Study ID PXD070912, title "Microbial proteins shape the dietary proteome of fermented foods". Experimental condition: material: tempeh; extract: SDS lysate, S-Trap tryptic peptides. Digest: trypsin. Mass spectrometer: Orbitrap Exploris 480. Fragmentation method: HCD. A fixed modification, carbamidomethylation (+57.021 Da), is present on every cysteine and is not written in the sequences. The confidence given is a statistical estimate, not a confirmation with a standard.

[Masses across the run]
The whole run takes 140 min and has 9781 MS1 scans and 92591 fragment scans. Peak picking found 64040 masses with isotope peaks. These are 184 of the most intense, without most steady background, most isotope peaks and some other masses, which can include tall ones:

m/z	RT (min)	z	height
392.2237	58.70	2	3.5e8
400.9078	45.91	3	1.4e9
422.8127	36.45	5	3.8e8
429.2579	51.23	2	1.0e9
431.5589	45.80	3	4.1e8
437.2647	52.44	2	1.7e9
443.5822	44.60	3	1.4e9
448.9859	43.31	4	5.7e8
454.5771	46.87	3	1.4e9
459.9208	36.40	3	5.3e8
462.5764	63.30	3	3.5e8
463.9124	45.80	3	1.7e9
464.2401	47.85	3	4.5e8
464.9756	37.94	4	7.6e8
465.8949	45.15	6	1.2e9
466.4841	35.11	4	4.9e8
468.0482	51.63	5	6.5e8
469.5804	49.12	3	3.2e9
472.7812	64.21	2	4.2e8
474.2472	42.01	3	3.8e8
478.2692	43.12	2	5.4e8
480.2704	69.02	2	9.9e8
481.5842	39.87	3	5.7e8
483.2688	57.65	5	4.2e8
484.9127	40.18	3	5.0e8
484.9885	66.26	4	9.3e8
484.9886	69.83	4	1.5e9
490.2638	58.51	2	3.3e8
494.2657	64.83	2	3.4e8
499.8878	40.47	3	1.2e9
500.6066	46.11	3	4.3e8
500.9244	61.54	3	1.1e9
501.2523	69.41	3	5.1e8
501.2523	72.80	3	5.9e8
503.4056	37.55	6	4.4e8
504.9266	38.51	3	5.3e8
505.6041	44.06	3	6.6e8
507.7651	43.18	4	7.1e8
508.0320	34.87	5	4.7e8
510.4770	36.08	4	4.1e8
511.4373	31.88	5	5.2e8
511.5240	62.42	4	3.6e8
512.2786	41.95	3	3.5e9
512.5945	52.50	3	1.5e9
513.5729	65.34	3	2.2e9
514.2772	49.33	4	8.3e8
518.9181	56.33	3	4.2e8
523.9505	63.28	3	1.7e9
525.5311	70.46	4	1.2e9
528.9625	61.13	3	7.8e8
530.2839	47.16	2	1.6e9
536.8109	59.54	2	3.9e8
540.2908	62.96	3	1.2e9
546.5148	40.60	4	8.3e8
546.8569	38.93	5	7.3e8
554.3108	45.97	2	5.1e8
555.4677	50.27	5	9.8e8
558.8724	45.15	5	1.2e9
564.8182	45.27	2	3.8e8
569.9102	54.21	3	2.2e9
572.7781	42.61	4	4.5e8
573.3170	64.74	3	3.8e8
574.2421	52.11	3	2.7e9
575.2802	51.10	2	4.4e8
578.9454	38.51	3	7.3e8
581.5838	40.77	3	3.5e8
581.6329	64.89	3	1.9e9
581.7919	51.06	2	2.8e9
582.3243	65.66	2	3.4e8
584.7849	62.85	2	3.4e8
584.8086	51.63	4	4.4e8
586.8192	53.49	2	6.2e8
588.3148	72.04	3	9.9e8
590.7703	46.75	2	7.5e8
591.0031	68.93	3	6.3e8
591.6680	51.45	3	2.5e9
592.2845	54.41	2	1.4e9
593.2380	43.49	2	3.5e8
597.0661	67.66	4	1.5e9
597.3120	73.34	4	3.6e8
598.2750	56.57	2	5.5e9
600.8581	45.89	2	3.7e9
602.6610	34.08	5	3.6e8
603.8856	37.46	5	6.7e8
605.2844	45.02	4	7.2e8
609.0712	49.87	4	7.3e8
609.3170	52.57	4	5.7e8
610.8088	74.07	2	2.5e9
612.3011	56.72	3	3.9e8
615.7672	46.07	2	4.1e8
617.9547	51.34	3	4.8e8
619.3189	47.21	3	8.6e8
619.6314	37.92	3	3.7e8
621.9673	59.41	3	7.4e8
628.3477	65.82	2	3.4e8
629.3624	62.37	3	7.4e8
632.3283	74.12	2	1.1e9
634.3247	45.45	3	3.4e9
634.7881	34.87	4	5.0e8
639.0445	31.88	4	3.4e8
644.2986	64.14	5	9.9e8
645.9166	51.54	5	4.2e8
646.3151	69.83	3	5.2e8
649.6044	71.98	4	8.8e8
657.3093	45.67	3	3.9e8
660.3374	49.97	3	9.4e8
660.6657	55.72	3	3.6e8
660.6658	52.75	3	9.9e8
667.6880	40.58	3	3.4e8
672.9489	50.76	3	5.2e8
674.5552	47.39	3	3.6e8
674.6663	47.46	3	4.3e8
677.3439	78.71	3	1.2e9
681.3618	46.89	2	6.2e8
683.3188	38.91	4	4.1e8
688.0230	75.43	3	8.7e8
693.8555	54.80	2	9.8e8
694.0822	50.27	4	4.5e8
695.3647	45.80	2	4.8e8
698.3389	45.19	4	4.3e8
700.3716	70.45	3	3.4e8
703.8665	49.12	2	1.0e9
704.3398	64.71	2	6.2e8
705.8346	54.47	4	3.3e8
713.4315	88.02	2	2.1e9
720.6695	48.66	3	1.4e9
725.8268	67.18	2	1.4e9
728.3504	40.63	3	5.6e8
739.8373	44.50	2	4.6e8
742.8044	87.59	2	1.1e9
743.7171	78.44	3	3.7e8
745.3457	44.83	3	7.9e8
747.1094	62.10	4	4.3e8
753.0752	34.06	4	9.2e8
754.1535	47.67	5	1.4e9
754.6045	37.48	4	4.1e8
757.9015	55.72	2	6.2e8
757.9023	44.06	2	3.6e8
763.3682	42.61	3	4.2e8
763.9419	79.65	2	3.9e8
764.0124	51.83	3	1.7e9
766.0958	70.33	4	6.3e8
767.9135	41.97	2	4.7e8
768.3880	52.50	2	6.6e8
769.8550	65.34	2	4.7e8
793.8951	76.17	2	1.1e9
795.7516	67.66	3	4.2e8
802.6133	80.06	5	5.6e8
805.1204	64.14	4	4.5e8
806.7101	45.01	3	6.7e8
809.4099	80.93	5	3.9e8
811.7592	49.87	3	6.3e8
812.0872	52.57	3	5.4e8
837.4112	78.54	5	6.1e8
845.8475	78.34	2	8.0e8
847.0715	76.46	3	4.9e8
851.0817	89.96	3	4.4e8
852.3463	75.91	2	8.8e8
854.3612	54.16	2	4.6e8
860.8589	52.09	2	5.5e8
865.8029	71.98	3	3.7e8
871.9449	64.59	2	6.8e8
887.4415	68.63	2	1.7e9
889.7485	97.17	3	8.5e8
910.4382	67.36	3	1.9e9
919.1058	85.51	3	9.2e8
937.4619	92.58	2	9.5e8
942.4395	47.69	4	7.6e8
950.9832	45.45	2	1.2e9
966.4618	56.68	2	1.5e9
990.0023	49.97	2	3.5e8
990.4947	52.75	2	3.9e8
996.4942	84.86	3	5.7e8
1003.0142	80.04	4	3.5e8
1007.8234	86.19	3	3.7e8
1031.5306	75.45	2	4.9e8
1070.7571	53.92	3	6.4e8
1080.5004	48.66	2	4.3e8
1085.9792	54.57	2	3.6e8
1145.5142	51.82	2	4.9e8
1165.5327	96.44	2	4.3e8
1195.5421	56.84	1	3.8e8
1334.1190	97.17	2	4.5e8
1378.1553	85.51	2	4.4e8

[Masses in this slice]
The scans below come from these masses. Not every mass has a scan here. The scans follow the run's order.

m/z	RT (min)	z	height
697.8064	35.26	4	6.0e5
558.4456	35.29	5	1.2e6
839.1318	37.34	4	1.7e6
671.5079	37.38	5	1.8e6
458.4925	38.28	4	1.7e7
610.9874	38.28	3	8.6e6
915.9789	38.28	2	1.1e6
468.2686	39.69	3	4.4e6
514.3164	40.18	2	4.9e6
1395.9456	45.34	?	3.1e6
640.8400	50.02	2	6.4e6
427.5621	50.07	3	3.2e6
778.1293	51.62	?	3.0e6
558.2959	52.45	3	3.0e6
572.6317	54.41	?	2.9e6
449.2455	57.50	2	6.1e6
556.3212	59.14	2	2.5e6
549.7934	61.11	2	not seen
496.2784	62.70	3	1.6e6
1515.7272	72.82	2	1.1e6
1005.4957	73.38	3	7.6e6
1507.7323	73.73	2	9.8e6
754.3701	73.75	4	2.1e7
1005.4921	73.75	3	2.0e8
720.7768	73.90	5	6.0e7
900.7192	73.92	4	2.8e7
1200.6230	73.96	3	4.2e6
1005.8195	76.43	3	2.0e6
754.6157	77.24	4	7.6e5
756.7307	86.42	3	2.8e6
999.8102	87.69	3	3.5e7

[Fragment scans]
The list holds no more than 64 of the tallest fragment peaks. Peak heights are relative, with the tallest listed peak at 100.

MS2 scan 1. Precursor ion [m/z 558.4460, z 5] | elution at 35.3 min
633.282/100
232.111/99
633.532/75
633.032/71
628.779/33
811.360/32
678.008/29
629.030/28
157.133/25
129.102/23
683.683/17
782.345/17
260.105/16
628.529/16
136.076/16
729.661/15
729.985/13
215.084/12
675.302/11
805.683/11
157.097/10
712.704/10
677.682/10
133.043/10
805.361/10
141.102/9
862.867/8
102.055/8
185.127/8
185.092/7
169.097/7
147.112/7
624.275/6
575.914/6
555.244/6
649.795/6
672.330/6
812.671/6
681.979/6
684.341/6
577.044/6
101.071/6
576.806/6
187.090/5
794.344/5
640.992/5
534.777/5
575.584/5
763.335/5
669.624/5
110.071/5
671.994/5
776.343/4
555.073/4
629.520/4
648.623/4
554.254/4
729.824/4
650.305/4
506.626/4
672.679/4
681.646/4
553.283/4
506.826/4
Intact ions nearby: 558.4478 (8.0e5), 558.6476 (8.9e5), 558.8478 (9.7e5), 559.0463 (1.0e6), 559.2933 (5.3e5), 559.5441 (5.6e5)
Best candidate: CVPSGTYGNKHECPCYRDMKNSK (prob. 99%)
Annotation: 147.112: y1, 649.795: y10++, 729.824: y11++, 862.867: y13++, 575.584: y13+++, 675.302: y16+++, 729.661: y17+++, 763.335: y18+++, 782.345: y19+++, 811.360: y20+++, 506.626: y21^5, 260.105: b2, 794.344: b14++, 129.102: y1-H2O, 133.043: a1, 232.111: a2, 102.055: Imm-E, 110.071: Imm-H, 136.076: Imm-Y, 506.826: y21^5 isotope, 575.914: y13+++ isotope

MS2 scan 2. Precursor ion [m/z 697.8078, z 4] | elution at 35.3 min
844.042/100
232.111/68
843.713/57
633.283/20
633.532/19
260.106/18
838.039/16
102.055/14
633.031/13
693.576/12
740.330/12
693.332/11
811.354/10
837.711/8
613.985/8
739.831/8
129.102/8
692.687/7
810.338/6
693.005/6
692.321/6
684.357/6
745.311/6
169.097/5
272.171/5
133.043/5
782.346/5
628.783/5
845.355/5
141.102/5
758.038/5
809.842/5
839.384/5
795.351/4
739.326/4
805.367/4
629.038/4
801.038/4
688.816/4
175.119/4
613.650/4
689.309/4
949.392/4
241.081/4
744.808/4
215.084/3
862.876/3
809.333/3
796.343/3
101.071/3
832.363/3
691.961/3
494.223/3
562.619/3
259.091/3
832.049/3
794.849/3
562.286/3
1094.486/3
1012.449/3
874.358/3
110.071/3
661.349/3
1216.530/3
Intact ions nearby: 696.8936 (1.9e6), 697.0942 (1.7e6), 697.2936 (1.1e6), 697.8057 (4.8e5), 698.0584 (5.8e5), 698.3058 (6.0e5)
Same neutral mass as scan 1, in a different charge state and at about the same time. Recurring here: scan 1's b2, y13++, y19+++ and y20+++.
Best candidate: CVPSGTYGNKHECPCYRDMKNSK (prob. 90%)
Annotation: 862.876: y13++, 1012.449: y16++, 782.346: y19+++, 1216.530: y20++, 811.354: y20+++, 843.713: y21+++, 633.031: y21++++, 260.106: b2, 874.358: b15++, 129.102: y1-H2O, 133.043: a1, 232.111: a2, 102.055: Imm-E, 110.071: Imm-H, 633.283: y21++++ isotope, 633.532: y21++++ 2nd isotope, 844.042: y21+++ isotope

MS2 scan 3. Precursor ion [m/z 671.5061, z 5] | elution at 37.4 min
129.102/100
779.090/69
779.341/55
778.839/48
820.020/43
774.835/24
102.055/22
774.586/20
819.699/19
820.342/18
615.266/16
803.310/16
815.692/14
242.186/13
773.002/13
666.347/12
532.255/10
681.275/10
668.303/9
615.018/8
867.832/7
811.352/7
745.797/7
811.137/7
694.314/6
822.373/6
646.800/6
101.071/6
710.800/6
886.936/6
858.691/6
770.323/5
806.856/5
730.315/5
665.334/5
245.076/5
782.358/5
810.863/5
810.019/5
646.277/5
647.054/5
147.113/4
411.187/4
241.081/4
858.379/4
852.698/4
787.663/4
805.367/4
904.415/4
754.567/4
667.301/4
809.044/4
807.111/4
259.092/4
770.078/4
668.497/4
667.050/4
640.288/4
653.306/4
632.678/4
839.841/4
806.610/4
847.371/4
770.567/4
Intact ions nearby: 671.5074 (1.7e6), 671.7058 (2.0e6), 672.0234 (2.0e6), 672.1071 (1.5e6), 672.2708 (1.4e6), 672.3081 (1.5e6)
Best candidate: IKPPTDEQQQRPQEEEEEEEDEKPQCK (prob. 90%)
Annotation: 147.113: y1, 532.255: y4, 904.415: y7, 646.277: y10++, 710.800: y11++, 839.841: y13++, 730.315: y17+++, 773.002: y18+++, 815.692: y19+++, 858.379: y20+++, 242.186: b2, 129.102: y1-H2O, 101.071: Imm-Q, 102.055: Imm-E

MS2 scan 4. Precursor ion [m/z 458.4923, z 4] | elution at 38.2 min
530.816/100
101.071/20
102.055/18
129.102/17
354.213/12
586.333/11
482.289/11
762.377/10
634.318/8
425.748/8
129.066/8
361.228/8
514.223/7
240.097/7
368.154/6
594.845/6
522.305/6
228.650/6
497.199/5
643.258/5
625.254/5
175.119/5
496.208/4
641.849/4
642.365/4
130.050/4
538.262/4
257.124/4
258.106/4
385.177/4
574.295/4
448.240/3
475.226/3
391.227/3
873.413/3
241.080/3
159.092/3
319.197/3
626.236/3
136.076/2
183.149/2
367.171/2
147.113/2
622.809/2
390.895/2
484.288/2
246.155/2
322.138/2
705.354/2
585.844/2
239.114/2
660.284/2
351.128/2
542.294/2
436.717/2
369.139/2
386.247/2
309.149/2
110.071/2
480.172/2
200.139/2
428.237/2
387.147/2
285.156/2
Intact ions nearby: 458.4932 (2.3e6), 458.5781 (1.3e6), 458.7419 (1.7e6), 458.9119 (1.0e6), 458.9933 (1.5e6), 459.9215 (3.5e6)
Best candidate: QQQEEQPLEVRKYR (prob. 99%)
Annotation: 175.119: y1, 361.228: y5++, 425.748: y6++, 482.289: y7++, 530.816: y8++, 354.213: y8+++, 594.845: y9++, 257.124: b2, 514.223: b4, 522.305: y8-NH3++, 585.844: y9-H2O++, 586.333: y9-NH3++, 239.114: b2-H2O, 240.097: b2-NH3, 367.171: b3-H2O, 368.154: b3-NH3, 497.199: b4-NH3, 625.254: b5-H2O, 626.236: b5-NH3, 101.071: a1, 258.106: int. QE, 369.139: int. QEE-H2O, 387.147: int. QEE, 102.055: Imm-E, 136.076: Imm-Y
Probable second peptide in the scan: AKQGVQGAWETAK [z=3] - 147.113: y1, 200.139: b2, 319.197: y3, 448.240: y4, 484.288: b5, 634.318: y5, 705.354: y6, 762.377: y7

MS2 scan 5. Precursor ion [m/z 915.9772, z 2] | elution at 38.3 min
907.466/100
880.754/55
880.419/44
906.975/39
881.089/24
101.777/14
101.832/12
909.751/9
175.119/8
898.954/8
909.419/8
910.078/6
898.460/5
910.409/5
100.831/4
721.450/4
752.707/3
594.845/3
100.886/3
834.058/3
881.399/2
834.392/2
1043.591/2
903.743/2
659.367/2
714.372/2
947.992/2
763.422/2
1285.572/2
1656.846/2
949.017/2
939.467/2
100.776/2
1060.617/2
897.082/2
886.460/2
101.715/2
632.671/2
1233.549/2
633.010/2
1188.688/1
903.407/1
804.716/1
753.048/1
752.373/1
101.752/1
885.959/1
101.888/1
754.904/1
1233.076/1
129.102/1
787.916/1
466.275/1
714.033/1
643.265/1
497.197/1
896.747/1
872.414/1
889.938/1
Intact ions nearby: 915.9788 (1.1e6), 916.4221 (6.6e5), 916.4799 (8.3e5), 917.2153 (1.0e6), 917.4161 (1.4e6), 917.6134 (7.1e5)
Best candidate: QQQEEQPLEVRKYR (prob. 99%)
Annotation: 175.119: y1, 466.275: y3, 721.450: y5, 1060.617: y8, 1188.688: y9, 594.845: y9++, 659.367: y10++, 787.916: y12++, 643.265: b5, 1656.846: b13, 1043.591: y8-NH3, 497.197: b4-NH3, 906.975: prec-H2O++, 907.466: prec-NH3++

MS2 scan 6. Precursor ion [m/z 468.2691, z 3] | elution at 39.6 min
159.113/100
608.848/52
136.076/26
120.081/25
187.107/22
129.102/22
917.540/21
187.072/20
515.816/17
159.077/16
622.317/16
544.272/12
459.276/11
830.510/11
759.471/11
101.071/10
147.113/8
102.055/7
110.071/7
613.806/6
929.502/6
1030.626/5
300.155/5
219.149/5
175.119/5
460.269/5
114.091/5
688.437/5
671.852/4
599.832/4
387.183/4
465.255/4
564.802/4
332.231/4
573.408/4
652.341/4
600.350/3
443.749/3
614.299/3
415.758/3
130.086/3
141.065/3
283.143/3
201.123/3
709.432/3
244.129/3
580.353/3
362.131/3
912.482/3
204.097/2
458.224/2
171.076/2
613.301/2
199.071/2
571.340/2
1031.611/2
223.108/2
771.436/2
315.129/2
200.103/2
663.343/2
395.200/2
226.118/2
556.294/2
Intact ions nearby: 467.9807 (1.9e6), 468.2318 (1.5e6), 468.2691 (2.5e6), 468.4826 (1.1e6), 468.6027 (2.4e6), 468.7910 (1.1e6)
Best candidate: SVGELSAADLKGKK (prob. 99%)
Annotation: 147.113: y1, 332.231: y3, 573.408: y5, 688.437: y6, 759.471: y7, 830.510: y8, 415.758: y8++, 917.540: y9, 459.276: y9++, 1030.626: y10, 515.816: y10++, 608.848: y12++, 187.107: b2, 244.129: b3, 564.802: b12++, 129.102: y1-H2O, 130.086: y1-NH3, 226.118: b3-H2O, 159.113: a2, 141.065: int. SA-H2O, 159.077: int. SA, 187.072: int. GE, 201.123: int. LS, 300.155: int. GEL, 102.055: Imm-E

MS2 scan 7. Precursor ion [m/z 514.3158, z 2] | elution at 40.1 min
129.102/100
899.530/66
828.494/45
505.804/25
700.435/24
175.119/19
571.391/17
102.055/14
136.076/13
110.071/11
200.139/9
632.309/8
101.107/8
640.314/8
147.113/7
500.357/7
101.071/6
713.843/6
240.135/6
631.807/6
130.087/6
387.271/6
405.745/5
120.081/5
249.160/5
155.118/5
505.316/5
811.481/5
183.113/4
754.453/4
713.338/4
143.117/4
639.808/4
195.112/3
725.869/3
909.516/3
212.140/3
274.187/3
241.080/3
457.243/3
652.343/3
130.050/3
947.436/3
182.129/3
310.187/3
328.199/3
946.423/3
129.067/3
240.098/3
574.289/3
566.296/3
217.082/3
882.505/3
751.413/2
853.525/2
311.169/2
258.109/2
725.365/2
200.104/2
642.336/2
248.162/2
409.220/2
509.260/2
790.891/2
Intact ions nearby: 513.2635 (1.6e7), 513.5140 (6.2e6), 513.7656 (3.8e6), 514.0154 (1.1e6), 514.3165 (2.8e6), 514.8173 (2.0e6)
Best candidate: KAQEALLVR (prob. 99%)
Annotation: 175.119: y1, 274.187: y2, 387.271: y3, 500.357: y4, 571.391: y5, 700.435: y6, 828.494: y7, 899.530: y8, 200.139: b2, 328.199: b3, 457.243: b4, 754.453: b7, 853.525: b8, 405.745: y7-H2O++, 882.505: y8-NH3, 182.129: b2-H2O, 183.113: b2-NH3, 310.187: b3-H2O, 311.169: b3-NH3, 101.107: a1, 505.316: prec-H2O++, 505.804: prec-NH3++, 200.104: int. AQ, 240.098: int. QE-H2O, 258.109: int. QE, 101.071: Imm-Q, 102.055: Imm-E

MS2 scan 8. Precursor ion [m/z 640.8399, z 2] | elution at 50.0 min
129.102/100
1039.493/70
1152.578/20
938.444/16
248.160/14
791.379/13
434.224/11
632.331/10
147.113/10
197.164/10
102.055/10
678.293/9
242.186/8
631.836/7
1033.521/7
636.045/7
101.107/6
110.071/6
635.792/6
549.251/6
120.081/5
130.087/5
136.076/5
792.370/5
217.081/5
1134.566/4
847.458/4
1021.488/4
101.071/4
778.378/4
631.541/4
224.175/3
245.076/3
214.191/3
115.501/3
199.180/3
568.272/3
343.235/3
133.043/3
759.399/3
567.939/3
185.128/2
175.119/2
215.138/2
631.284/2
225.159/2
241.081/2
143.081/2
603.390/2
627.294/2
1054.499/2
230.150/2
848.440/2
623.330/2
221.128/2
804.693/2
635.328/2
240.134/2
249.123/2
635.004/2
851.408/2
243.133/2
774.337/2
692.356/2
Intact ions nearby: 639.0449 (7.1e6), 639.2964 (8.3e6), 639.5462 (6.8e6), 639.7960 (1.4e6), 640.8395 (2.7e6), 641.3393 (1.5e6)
Best candidate: KITFLEDGETK (prob. 99%)
Annotation: 147.113: y1, 248.160: y2, 434.224: y4, 549.251: y5, 678.293: y6, 791.379: y7, 938.444: y8, 1039.493: y9, 1152.578: y10, 242.186: b2, 343.235: b3, 603.390: b5, 847.458: b7, 1033.521: b9, 1134.566: b10, 129.102: y1-H2O, 130.087: y1-NH3, 230.150: y2-H2O, 1021.488: y9-H2O, 224.175: b2-H2O, 225.159: b2-NH3, 101.107: a1, 214.191: a2, 631.836: prec-H2O++, 632.331: prec-NH3++, 215.138: int. IT, 217.081: int. ED-CO, 221.128: int. TF-CO, 243.133: int. LE, 245.076: int. ED, 249.123: int. TF, 102.055: Imm-E, 120.081: Imm-F

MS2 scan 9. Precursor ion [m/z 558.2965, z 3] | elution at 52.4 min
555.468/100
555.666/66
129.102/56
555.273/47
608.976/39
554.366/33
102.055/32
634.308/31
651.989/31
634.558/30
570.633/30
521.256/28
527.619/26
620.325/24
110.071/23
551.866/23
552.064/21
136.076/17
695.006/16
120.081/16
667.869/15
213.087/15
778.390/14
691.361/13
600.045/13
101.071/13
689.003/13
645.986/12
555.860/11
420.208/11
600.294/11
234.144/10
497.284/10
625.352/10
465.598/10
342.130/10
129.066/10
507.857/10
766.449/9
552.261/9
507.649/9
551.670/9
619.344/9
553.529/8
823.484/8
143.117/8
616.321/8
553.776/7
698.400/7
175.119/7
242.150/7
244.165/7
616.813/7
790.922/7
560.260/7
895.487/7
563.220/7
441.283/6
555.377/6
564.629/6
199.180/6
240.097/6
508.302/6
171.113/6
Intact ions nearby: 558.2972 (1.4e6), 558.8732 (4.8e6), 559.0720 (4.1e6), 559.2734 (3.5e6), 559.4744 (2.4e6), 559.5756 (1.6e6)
Best candidate: KQLALPDESAVTGESK (prob. 99%)
Annotation: 234.144: y2, 420.208: y4, 521.256: y5, 620.325: y6, 691.361: y7, 778.390: y8, 560.260: y11++, 441.283: b4, 554.366: b5, 766.449: b7, 895.487: b8, 129.102: y1-H2O, 120.081: b2-H2O++, 101.071: Imm-Q, 102.055: Imm-E

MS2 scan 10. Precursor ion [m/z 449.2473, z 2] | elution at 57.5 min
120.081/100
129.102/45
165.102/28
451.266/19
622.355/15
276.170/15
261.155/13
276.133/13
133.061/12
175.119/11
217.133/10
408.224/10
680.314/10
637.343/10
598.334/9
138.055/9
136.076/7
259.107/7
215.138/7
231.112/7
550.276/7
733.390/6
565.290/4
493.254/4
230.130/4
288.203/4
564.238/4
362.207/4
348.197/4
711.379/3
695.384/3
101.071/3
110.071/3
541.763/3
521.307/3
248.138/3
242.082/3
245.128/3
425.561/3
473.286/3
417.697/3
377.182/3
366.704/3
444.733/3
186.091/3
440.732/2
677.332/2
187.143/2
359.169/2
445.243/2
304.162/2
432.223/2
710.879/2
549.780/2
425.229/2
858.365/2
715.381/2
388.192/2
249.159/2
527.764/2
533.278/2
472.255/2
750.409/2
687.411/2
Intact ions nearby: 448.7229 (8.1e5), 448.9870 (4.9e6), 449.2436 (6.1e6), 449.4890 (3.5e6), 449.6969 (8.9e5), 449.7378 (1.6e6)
Best candidate: FQTLFKN (prob. 99%)
Annotation: 133.061: y1, 261.155: y2, 408.224: y3, 521.307: y4, 622.355: y5, 750.409: y6, 276.133: b2, 377.182: b3, 733.390: y6-NH3, 366.704: y6-H2O++, 259.107: b2-NH3, 359.169: b3-H2O, 472.255: b4-H2O, 248.138: a2, 440.732: prec-NH3++, 187.143: int. TL-CO, 215.138: int. TL, 276.170: int. FK, 362.207: int. TLF, 101.071: Imm-Q, 120.081: Imm-F

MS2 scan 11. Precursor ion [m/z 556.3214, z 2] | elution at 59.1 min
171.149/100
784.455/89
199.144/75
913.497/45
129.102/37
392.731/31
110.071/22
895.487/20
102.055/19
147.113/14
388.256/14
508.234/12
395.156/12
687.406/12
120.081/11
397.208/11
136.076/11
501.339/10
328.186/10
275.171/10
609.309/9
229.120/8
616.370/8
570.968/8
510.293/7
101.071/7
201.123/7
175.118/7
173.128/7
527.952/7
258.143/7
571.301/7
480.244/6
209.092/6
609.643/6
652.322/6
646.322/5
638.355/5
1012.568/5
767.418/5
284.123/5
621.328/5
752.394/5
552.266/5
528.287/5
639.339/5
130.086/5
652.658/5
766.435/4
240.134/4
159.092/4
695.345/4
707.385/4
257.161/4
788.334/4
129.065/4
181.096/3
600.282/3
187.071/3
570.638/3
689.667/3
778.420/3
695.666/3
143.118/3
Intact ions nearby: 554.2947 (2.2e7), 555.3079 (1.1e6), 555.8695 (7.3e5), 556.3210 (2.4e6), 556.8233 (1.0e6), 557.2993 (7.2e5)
Best candidate: VVEPADIIQK (prob. 99%)
Annotation: 147.113: y1, 275.171: y2, 388.256: y3, 501.339: y4, 616.370: y5, 687.406: y6, 784.455: y7, 392.731: y7++, 913.497: y8, 1012.568: y9, 199.144: b2, 328.186: b3, 129.102: y1-H2O, 130.086: y1-NH3, 257.161: y2-H2O, 258.143: y2-NH3, 895.487: y8-H2O, 171.149: a2, 187.071: int. AD, 201.123: int. VE-CO, 229.120: int. VE, 284.123: int. PAD, 397.208: int. VEPA, 510.293: int. PADII, 101.071: Imm-Q, 102.055: Imm-E

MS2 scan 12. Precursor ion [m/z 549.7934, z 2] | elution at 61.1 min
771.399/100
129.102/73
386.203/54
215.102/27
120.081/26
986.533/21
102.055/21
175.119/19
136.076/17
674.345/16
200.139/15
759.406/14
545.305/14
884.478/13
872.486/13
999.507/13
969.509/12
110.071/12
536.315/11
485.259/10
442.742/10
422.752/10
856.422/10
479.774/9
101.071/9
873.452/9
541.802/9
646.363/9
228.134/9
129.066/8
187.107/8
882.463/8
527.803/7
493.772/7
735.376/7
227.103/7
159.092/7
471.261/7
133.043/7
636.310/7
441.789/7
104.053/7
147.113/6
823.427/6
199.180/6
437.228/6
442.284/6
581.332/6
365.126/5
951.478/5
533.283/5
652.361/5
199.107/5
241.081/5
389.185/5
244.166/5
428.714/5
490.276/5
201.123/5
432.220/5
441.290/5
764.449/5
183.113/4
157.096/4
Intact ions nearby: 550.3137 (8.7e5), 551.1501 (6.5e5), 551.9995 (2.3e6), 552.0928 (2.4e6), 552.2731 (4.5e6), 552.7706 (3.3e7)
Best candidate: VDLPEIQER (prob. 99%)
Annotation: 175.119: y1, 432.220: y3, 545.305: y4, 674.345: y5, 771.399: y6, 386.203: y6++, 884.478: y7, 442.742: y7++, 999.507: y8, 215.102: b2, 187.107: a2, 101.071: Imm-Q, 102.055: Imm-E

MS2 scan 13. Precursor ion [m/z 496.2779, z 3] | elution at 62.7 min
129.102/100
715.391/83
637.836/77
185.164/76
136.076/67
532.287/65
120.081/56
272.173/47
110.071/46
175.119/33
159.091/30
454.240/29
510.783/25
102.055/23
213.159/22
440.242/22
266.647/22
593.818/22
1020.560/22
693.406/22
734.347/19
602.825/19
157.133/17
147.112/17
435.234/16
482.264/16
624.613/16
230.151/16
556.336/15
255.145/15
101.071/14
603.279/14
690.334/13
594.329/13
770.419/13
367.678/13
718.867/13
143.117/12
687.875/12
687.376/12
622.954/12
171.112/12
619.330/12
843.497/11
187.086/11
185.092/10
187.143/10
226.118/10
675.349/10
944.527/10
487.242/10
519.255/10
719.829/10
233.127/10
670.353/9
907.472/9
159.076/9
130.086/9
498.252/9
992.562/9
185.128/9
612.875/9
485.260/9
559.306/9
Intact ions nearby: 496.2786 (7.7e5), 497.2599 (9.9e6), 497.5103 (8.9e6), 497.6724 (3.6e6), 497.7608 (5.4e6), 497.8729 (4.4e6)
Best candidate: LVSGWTKPICIGR (prob. 99%)
Annotation: 175.119: y1, 715.391: y6, 843.497: y7, 944.527: y8, 594.329: y10++, 637.836: y11++, 687.376: y12++, 213.159: b2, 487.242: y4-H2O, 619.330: b11-H2O++, 185.164: a2, 159.091: Imm-W, 687.875: y12++ isotope

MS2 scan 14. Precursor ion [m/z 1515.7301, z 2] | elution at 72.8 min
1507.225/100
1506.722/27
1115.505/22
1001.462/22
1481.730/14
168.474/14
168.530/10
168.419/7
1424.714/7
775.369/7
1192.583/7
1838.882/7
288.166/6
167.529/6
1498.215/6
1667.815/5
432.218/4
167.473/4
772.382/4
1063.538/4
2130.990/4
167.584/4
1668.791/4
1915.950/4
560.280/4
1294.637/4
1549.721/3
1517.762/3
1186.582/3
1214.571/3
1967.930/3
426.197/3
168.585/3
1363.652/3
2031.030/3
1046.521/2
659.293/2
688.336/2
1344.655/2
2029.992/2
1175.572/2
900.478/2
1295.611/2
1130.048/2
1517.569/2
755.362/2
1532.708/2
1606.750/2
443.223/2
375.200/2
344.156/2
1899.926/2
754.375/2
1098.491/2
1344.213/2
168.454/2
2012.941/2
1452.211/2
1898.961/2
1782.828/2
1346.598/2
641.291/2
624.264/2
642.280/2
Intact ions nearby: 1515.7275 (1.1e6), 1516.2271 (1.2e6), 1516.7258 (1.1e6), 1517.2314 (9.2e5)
Best candidate: QSQVSELKYEGNWGPLVNPESQQGSP[Oxidation]R (prob. 75%) or something unlisted (prob. 25%)
Annotation: 288.166: y2, 375.200: y3, 432.218: y4, 560.280: y5, 688.336: y6, 775.369: y7, 1001.462: y9, 1115.505: y10, 1214.571: y11, 1424.714: y13, 1481.730: y14, 1667.815: y15, 1838.882: y17, 1967.930: y18, 2130.990: y19, 1130.048: y20++, 1186.582: y21++, 1294.637: y23++, 344.156: b3, 443.223: b4, 659.293: b6, 772.382: b7, 900.478: b8, 1063.538: b9, 1192.583: b10, 1363.652: b12, 1549.721: b13, 1606.750: b14, 1915.950: b17, 2029.992: b18, 1098.491: y10-NH3, 426.197: b4-NH3, 641.291: b6-H2O, 642.280: b6-NH3, 754.375: b7-H2O, 755.362: b7-NH3, 1046.521: b9-NH3, 1175.572: b10-NH3, 1532.708: b13-NH3, 2012.941: b18-NH3, 1506.722: prec-H2O++, 1507.225: prec-NH3++

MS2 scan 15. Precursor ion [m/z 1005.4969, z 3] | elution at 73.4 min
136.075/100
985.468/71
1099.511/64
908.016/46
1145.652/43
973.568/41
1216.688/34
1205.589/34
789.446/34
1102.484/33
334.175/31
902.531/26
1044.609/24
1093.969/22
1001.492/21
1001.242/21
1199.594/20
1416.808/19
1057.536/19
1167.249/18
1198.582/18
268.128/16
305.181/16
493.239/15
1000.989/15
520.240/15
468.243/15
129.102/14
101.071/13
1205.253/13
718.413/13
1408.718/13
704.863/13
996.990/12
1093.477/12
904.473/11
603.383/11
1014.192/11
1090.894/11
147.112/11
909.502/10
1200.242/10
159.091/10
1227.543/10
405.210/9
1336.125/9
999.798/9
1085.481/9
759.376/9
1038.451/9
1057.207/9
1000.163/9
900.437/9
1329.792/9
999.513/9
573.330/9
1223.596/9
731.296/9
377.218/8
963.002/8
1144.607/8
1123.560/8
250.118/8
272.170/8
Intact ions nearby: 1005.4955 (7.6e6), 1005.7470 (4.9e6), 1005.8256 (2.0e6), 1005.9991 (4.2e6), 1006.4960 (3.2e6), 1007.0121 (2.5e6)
Best candidate: QSQVSELKYEGNWGPLVNPESQQGSPR (prob. 60%) or something unlisted (prob. 40%)
Annotation: 272.170: y2, 759.376: y7, 985.468: y9, 493.239: y9++, 1099.511: y10, 1198.582: y11, 1408.718: y13, 704.863: y13++, 900.437: b16-NH3++, 101.071: a1, 136.075: Imm-Y, 159.091: Imm-W, 1199.594: y11 isotope
Probable second peptide in the scan: LGYADNNTETTQASHQENTQPSTISLATAAIADKAVSAK [z=4] - 147.112: y1, 305.181: y3, 334.175: b3, 520.240: b5, 603.383: y6, 718.413: y7, 789.446: y8, 902.531: y9, 973.568: y10, 1044.609: y11, 1145.652: y12, 1216.688: y13, 1416.808: y15

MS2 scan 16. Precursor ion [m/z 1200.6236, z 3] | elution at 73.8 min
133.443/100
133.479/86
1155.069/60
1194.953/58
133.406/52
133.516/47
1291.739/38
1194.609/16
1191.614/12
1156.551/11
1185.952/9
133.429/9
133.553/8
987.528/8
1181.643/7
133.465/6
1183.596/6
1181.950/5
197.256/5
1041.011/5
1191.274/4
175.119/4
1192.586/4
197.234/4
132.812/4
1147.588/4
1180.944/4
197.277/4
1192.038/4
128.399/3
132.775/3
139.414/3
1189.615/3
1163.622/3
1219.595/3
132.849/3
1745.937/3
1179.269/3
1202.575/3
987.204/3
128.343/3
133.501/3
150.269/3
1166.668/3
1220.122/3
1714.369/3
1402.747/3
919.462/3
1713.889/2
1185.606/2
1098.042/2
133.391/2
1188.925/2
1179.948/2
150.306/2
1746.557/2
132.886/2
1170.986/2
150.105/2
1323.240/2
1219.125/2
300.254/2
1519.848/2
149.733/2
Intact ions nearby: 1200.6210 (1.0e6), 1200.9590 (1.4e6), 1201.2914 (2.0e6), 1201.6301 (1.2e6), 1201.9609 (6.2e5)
Best candidate: AAPTGNERCPLTVVQSRNELDKGIGTIISSPYR (prob. 60%) or something unlisted (prob. 40%)
Annotation: 175.119: y1, 1291.739: y12, 1519.848: y14, 919.462: b17++, 1041.011: b19++, 1155.069: b21++, 1219.125: b22++, 1194.609: prec-H2O+++, 1194.953: prec-NH3+++

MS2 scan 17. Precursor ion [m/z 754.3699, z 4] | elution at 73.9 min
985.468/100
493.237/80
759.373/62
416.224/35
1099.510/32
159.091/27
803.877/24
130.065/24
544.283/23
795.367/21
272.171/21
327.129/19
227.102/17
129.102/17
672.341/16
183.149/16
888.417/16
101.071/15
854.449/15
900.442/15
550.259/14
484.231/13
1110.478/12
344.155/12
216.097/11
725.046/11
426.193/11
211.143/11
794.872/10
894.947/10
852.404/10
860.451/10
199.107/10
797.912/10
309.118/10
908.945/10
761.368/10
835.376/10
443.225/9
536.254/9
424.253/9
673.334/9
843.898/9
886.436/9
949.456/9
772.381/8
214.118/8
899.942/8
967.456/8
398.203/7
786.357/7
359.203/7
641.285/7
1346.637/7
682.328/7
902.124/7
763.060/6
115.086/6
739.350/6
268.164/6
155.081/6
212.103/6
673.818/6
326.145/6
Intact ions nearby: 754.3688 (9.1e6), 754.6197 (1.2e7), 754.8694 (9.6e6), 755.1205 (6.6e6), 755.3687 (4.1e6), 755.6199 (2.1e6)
Best candidate: QSQVSELKYEGNWGPLVNPESQQGSPR (prob. 99%)
Annotation: 272.171: y2, 359.203: y3, 416.224: y4, 544.283: y5, 672.341: y6, 759.373: y7, 888.417: y8, 985.468: y9, 493.237: y9++, 1099.510: y10, 550.259: y10++, 216.097: b2, 344.155: b3, 443.225: b4, 772.381: b7, 682.328: b12++, 803.877: b14++, 852.404: b15++, 908.945: b16++, 967.456: y9-H2O, 484.231: y9-H2O++, 326.145: b3-H2O, 327.129: b3-NH3, 426.193: b4-NH3, 641.285: b6-H2O, 673.818: b12-NH3++, 794.872: b14-H2O++, 795.367: b14-NH3++, 843.898: b15-NH3++, 899.942: b16-H2O++, 101.071: a1, 155.081: int. GP, 183.149: int. PL-CO, 199.107: int. PE-CO, 211.143: int. PL, 212.103: int. NP, 214.118: int. VN, 227.102: int. PE, 268.164: int. GPL, 424.253: int. PLVN, 159.091: Imm-W, 900.442: b16-H2O++ isotope

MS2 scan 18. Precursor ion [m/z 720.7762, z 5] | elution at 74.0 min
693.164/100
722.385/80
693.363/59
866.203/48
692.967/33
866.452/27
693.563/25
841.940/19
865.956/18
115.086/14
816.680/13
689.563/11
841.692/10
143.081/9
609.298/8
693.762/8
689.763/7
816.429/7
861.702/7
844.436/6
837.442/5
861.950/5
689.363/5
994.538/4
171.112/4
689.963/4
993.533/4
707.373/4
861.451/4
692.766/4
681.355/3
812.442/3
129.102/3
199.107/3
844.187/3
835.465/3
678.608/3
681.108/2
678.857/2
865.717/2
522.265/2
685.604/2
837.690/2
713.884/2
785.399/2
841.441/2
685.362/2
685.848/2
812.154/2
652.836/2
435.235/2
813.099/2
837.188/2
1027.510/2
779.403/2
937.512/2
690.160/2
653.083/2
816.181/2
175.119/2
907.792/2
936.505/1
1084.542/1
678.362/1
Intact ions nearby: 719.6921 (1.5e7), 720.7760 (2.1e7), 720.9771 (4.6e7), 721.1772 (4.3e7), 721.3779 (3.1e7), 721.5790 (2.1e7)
Best candidate: AAPTGNERCPLTVVQSRNELDKGIGTIISSPYR (prob. 90%)
Annotation: 175.119: y1, 435.235: y3, 522.265: y4, 609.298: y5, 722.385: y6, 835.465: y7, 936.505: y8, 993.533: y9, 143.081: b2, 816.429: y15-NH3++, 994.538: y18-H2O++, 115.086: a2, 937.512: y8 isotope

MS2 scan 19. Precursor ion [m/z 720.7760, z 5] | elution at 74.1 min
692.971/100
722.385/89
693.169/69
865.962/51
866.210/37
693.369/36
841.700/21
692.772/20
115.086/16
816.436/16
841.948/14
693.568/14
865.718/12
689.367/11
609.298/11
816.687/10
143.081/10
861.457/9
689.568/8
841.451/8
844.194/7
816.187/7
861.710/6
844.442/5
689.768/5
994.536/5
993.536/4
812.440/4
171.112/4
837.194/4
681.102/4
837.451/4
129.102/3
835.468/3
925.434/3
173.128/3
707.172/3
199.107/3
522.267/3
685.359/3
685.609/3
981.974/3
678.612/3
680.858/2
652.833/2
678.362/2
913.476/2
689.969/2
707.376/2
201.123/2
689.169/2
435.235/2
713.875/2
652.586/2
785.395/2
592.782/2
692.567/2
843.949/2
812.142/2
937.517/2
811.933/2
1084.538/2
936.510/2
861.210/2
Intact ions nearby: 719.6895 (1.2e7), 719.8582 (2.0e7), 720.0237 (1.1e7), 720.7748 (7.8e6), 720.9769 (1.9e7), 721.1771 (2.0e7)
The same precursor as scan 18 and at about the same time. Recurring here: that scan's b2, y3, y4, y5, y6, y7, y8 and y9.
Best candidate: AAPTGNERCPLTVVQSRNELDKGIGTIISSPYR (prob. 90%)
Annotation: 435.235: y3, 522.267: y4, 609.298: y5, 722.385: y6, 835.468: y7, 936.510: y8, 993.536: y9, 143.081: b2, 816.436: y15-NH3++, 994.536: y18-H2O++, 115.086: a2, 937.517: y8 isotope

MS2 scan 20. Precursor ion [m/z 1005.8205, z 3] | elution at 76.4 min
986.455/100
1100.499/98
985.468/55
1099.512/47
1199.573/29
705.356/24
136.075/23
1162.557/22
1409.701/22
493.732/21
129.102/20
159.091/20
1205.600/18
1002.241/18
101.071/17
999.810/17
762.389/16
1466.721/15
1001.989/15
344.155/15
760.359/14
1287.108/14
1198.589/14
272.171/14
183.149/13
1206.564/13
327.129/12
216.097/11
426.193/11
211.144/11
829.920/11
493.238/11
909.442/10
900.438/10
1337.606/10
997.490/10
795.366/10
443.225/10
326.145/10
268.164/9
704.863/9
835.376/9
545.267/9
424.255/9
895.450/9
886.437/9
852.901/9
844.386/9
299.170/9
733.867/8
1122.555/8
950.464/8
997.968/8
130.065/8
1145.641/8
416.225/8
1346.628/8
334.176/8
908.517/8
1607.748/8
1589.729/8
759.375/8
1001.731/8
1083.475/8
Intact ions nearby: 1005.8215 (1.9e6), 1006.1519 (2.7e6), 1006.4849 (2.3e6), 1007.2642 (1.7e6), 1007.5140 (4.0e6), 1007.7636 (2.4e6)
Against scan 17, this peptide measures about 0.99 Da heavier. Recurring here: scan 17's b2, b3, b4, y2 and y4. Shifted by that mass, divided by the ion's charge: scan 17's y5 to 545.267, y7 to 760.359, y9 to 986.455, y9++ to 493.732, y10 to 1100.499.
Best candidate: QSQVSELKYEGNWGPLVNPESQQ[Deamidated]GSPR (prob. 90%)
Annotation: 272.171: y2, 416.225: y4, 545.267: y5, 760.359: y7, 986.455: y9, 493.732: y9++, 1100.499: y10, 1199.573: y11, 1409.701: y13, 705.356: y13++, 1466.721: y14, 733.867: y14++, 1122.555: y20++, 1287.108: y23++, 216.097: b2, 344.155: b3, 443.225: b4, 1083.475: y10-NH3, 326.145: b3-H2O, 327.129: b3-NH3, 426.193: b4-NH3, 1346.628: b12-NH3, 1589.729: b14-NH3, 795.366: b14-NH3++, 900.438: b16-NH3++, 101.071: a1, 999.810: prec-H2O+++, 183.149: int. PL-CO, 211.144: int. PL, 268.164: int. GPL, 424.255: int. PLVN, 136.075: Imm-Y, 159.091: Imm-W

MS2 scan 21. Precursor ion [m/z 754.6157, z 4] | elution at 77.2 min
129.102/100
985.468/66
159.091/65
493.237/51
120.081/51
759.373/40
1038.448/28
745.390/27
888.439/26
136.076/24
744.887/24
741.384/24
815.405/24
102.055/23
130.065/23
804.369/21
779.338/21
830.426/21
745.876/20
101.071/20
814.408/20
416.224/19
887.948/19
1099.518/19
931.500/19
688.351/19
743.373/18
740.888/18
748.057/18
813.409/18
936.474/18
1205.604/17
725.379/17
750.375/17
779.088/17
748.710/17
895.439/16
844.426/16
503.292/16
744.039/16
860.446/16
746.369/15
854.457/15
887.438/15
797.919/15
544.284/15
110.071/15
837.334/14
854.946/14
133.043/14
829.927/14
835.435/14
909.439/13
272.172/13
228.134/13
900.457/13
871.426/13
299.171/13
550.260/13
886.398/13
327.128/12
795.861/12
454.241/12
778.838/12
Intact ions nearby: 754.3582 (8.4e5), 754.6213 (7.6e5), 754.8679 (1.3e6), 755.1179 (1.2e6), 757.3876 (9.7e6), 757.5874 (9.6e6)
Best candidate: QSQVSELKYEGN[Deamidated]WGPLVNPESQQGSPR (prob. 35%) or Q[Deamidated]SQVSELKYEGNWGPLVNPESQQGSPR (prob. 35%) or QSQ[Deamidated]VSELKYEGNWGPLVNPESQQGSPR (prob. 15%) or something unlisted (prob. 15%)
Positional isomers that this scan does not fully resolve.
Annotation (best match): 272.172: y2, 416.224: y4, 544.284: y5, 759.373: y7, 985.468: y9, 493.237: y9++, 1099.518: y10, 550.260: y10++, 804.369: b14++, 909.439: b16++, 327.128: b3-NH3, 795.861: b14-NH3++, 101.071: a1, 454.241: int. WGPL, 102.055: Imm-E, 136.076: Imm-Y, 159.091: Imm-W

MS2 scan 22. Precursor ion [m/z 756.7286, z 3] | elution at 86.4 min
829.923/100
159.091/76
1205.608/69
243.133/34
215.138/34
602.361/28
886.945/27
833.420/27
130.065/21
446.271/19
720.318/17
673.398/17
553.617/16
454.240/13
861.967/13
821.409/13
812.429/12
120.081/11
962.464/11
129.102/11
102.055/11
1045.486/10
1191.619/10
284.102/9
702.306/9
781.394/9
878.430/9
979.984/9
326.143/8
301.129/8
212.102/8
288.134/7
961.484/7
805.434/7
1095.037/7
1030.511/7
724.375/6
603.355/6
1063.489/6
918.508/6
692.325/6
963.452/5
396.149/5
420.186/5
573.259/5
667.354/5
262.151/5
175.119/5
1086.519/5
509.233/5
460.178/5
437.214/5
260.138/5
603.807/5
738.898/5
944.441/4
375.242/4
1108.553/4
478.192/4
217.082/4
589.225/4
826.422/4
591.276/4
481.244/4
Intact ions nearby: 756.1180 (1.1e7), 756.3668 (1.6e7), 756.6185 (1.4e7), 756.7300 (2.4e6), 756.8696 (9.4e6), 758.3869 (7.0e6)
Best candidate: EGTGSIVFTAIGETVSSAGEKVK as its M+1 isotope (prob. 90%)
Annotation: 805.434: y8, 1191.619: y12, 738.898: y15++, 812.429: y16++, 861.967: y17++, 918.508: y18++, 129.102: y1-H2O, 102.055: a1, 120.081: Imm-F

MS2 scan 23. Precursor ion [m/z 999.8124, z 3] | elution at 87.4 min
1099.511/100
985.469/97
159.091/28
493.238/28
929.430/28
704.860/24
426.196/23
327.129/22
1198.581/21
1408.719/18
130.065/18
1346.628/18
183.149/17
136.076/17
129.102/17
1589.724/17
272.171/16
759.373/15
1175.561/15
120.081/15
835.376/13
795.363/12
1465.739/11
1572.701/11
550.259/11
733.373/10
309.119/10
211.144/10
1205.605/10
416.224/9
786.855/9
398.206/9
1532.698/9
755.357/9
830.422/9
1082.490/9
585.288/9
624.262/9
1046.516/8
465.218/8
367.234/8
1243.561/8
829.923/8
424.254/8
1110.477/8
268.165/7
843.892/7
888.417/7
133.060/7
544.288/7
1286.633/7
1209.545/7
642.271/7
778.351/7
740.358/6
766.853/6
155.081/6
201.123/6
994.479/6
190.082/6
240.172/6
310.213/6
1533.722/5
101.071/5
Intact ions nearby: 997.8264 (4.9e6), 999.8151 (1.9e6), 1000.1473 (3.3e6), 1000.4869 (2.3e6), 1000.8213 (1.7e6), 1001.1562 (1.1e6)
Compared with scan 17, the neutral mass is about 17.04 Da lighter. Recurring here: that scan's y4, y5, y7, y8, y9, y9++, y10 and y10++. Moved by the same mass, divided by the ion's charge: scan 17's b3 to 327.129, b4 to 426.196, b7 to 755.357, b14++ to 795.363, b15++ to 843.892.
Best candidate: [Gln->pyro-Glu]-QSQVSELKYEGNWGPLVNPESQQGSPR (prob. 99%)
Annotation: 272.171: y2, 416.224: y4, 544.288: y5, 759.373: y7, 888.417: y8, 985.469: y9, 493.238: y9++, 1099.511: y10, 550.259: y10++, 1198.581: y11, 1408.719: y13, 704.860: y13++, 1465.739: y14, 733.373: y14++, 1286.633: y23++, 327.129: b3, 426.196: b4, 642.271: b6, 755.357: b7, 1046.516: b9, 1175.561: b10, 1346.628: b12, 1532.698: b13, 766.853: b13++, 1589.724: b14, 795.363: b14++, 843.892: b15++, 1082.490: y10-NH3, 309.119: b3-H2O, 624.262: b6-H2O, 1572.701: b14-NH3, 786.855: b14-NH3++, 835.376: b15-NH3++, 398.206: a4, 155.081: int. GP, 183.149: int. PL-CO, 211.144: int. PL, 268.165: int. GPL, 310.213: int. PLV, 367.234: int. GPLV, 424.254: int. PLVN, 101.071: Imm-Q, 136.076: Imm-Y, 159.091: Imm-W

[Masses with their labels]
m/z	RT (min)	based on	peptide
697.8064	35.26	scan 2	CVPSGTYGNKHECPCYRDMKNSK
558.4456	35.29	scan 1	CVPSGTYGNKHECPCYRDMKNSK
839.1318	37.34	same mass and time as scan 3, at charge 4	IKPPTDEQQQRPQEEEEEEEDEKPQCK
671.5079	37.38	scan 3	IKPPTDEQQQRPQEEEEEEEDEKPQCK
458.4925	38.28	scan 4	QQQEEQPLEVRKYR
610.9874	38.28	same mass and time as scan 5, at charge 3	QQQEEQPLEVRKYR
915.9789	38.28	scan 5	QQQEEQPLEVRKYR
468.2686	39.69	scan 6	SVGELSAADLKGKK
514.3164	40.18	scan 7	KAQEALLVR
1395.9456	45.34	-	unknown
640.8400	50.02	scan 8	KITFLEDGETK
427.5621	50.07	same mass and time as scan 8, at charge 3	KITFLEDGETK
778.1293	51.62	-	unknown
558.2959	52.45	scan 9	KQLALPDESAVTGESK
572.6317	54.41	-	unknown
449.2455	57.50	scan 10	FQTLFKN
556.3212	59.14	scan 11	VVEPADIIQK
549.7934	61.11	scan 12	VDLPEIQER
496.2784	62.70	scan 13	LVSGWTKPICIGR
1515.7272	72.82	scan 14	QSQVSELKYEGNWGPLVNPESQQGSP[Oxidation]R (uncertain)
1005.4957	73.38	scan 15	QSQVSELKYEGNWGPLVNPESQQGSPR (uncertain)
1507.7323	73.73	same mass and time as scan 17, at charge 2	QSQVSELKYEGNWGPLVNPESQQGSPR
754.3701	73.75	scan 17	QSQVSELKYEGNWGPLVNPESQQGSPR
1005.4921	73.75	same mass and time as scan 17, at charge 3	QSQVSELKYEGNWGPLVNPESQQGSPR
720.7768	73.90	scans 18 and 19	AAPTGNERCPLTVVQSRNELDKGIGTIISSPYR
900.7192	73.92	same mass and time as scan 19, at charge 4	AAPTGNERCPLTVVQSRNELDKGIGTIISSPYR
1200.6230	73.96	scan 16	AAPTGNERCPLTVVQSRNELDKGIGTIISSPYR (uncertain)
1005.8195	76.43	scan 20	QSQVSELKYEGNWGPLVNPESQQ[Deamidated]GSPR
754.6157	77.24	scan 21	QSQVSELKYEGN[Deamidated]WGPLVNPESQQGSPR (only a guess)
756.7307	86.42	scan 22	EGTGSIVFTAIGETVSSAGEKVK as its M+1 isotope
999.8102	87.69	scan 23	[Gln->pyro-Glu]-QSQVSELKYEGNWGPLVNPESQQGSPR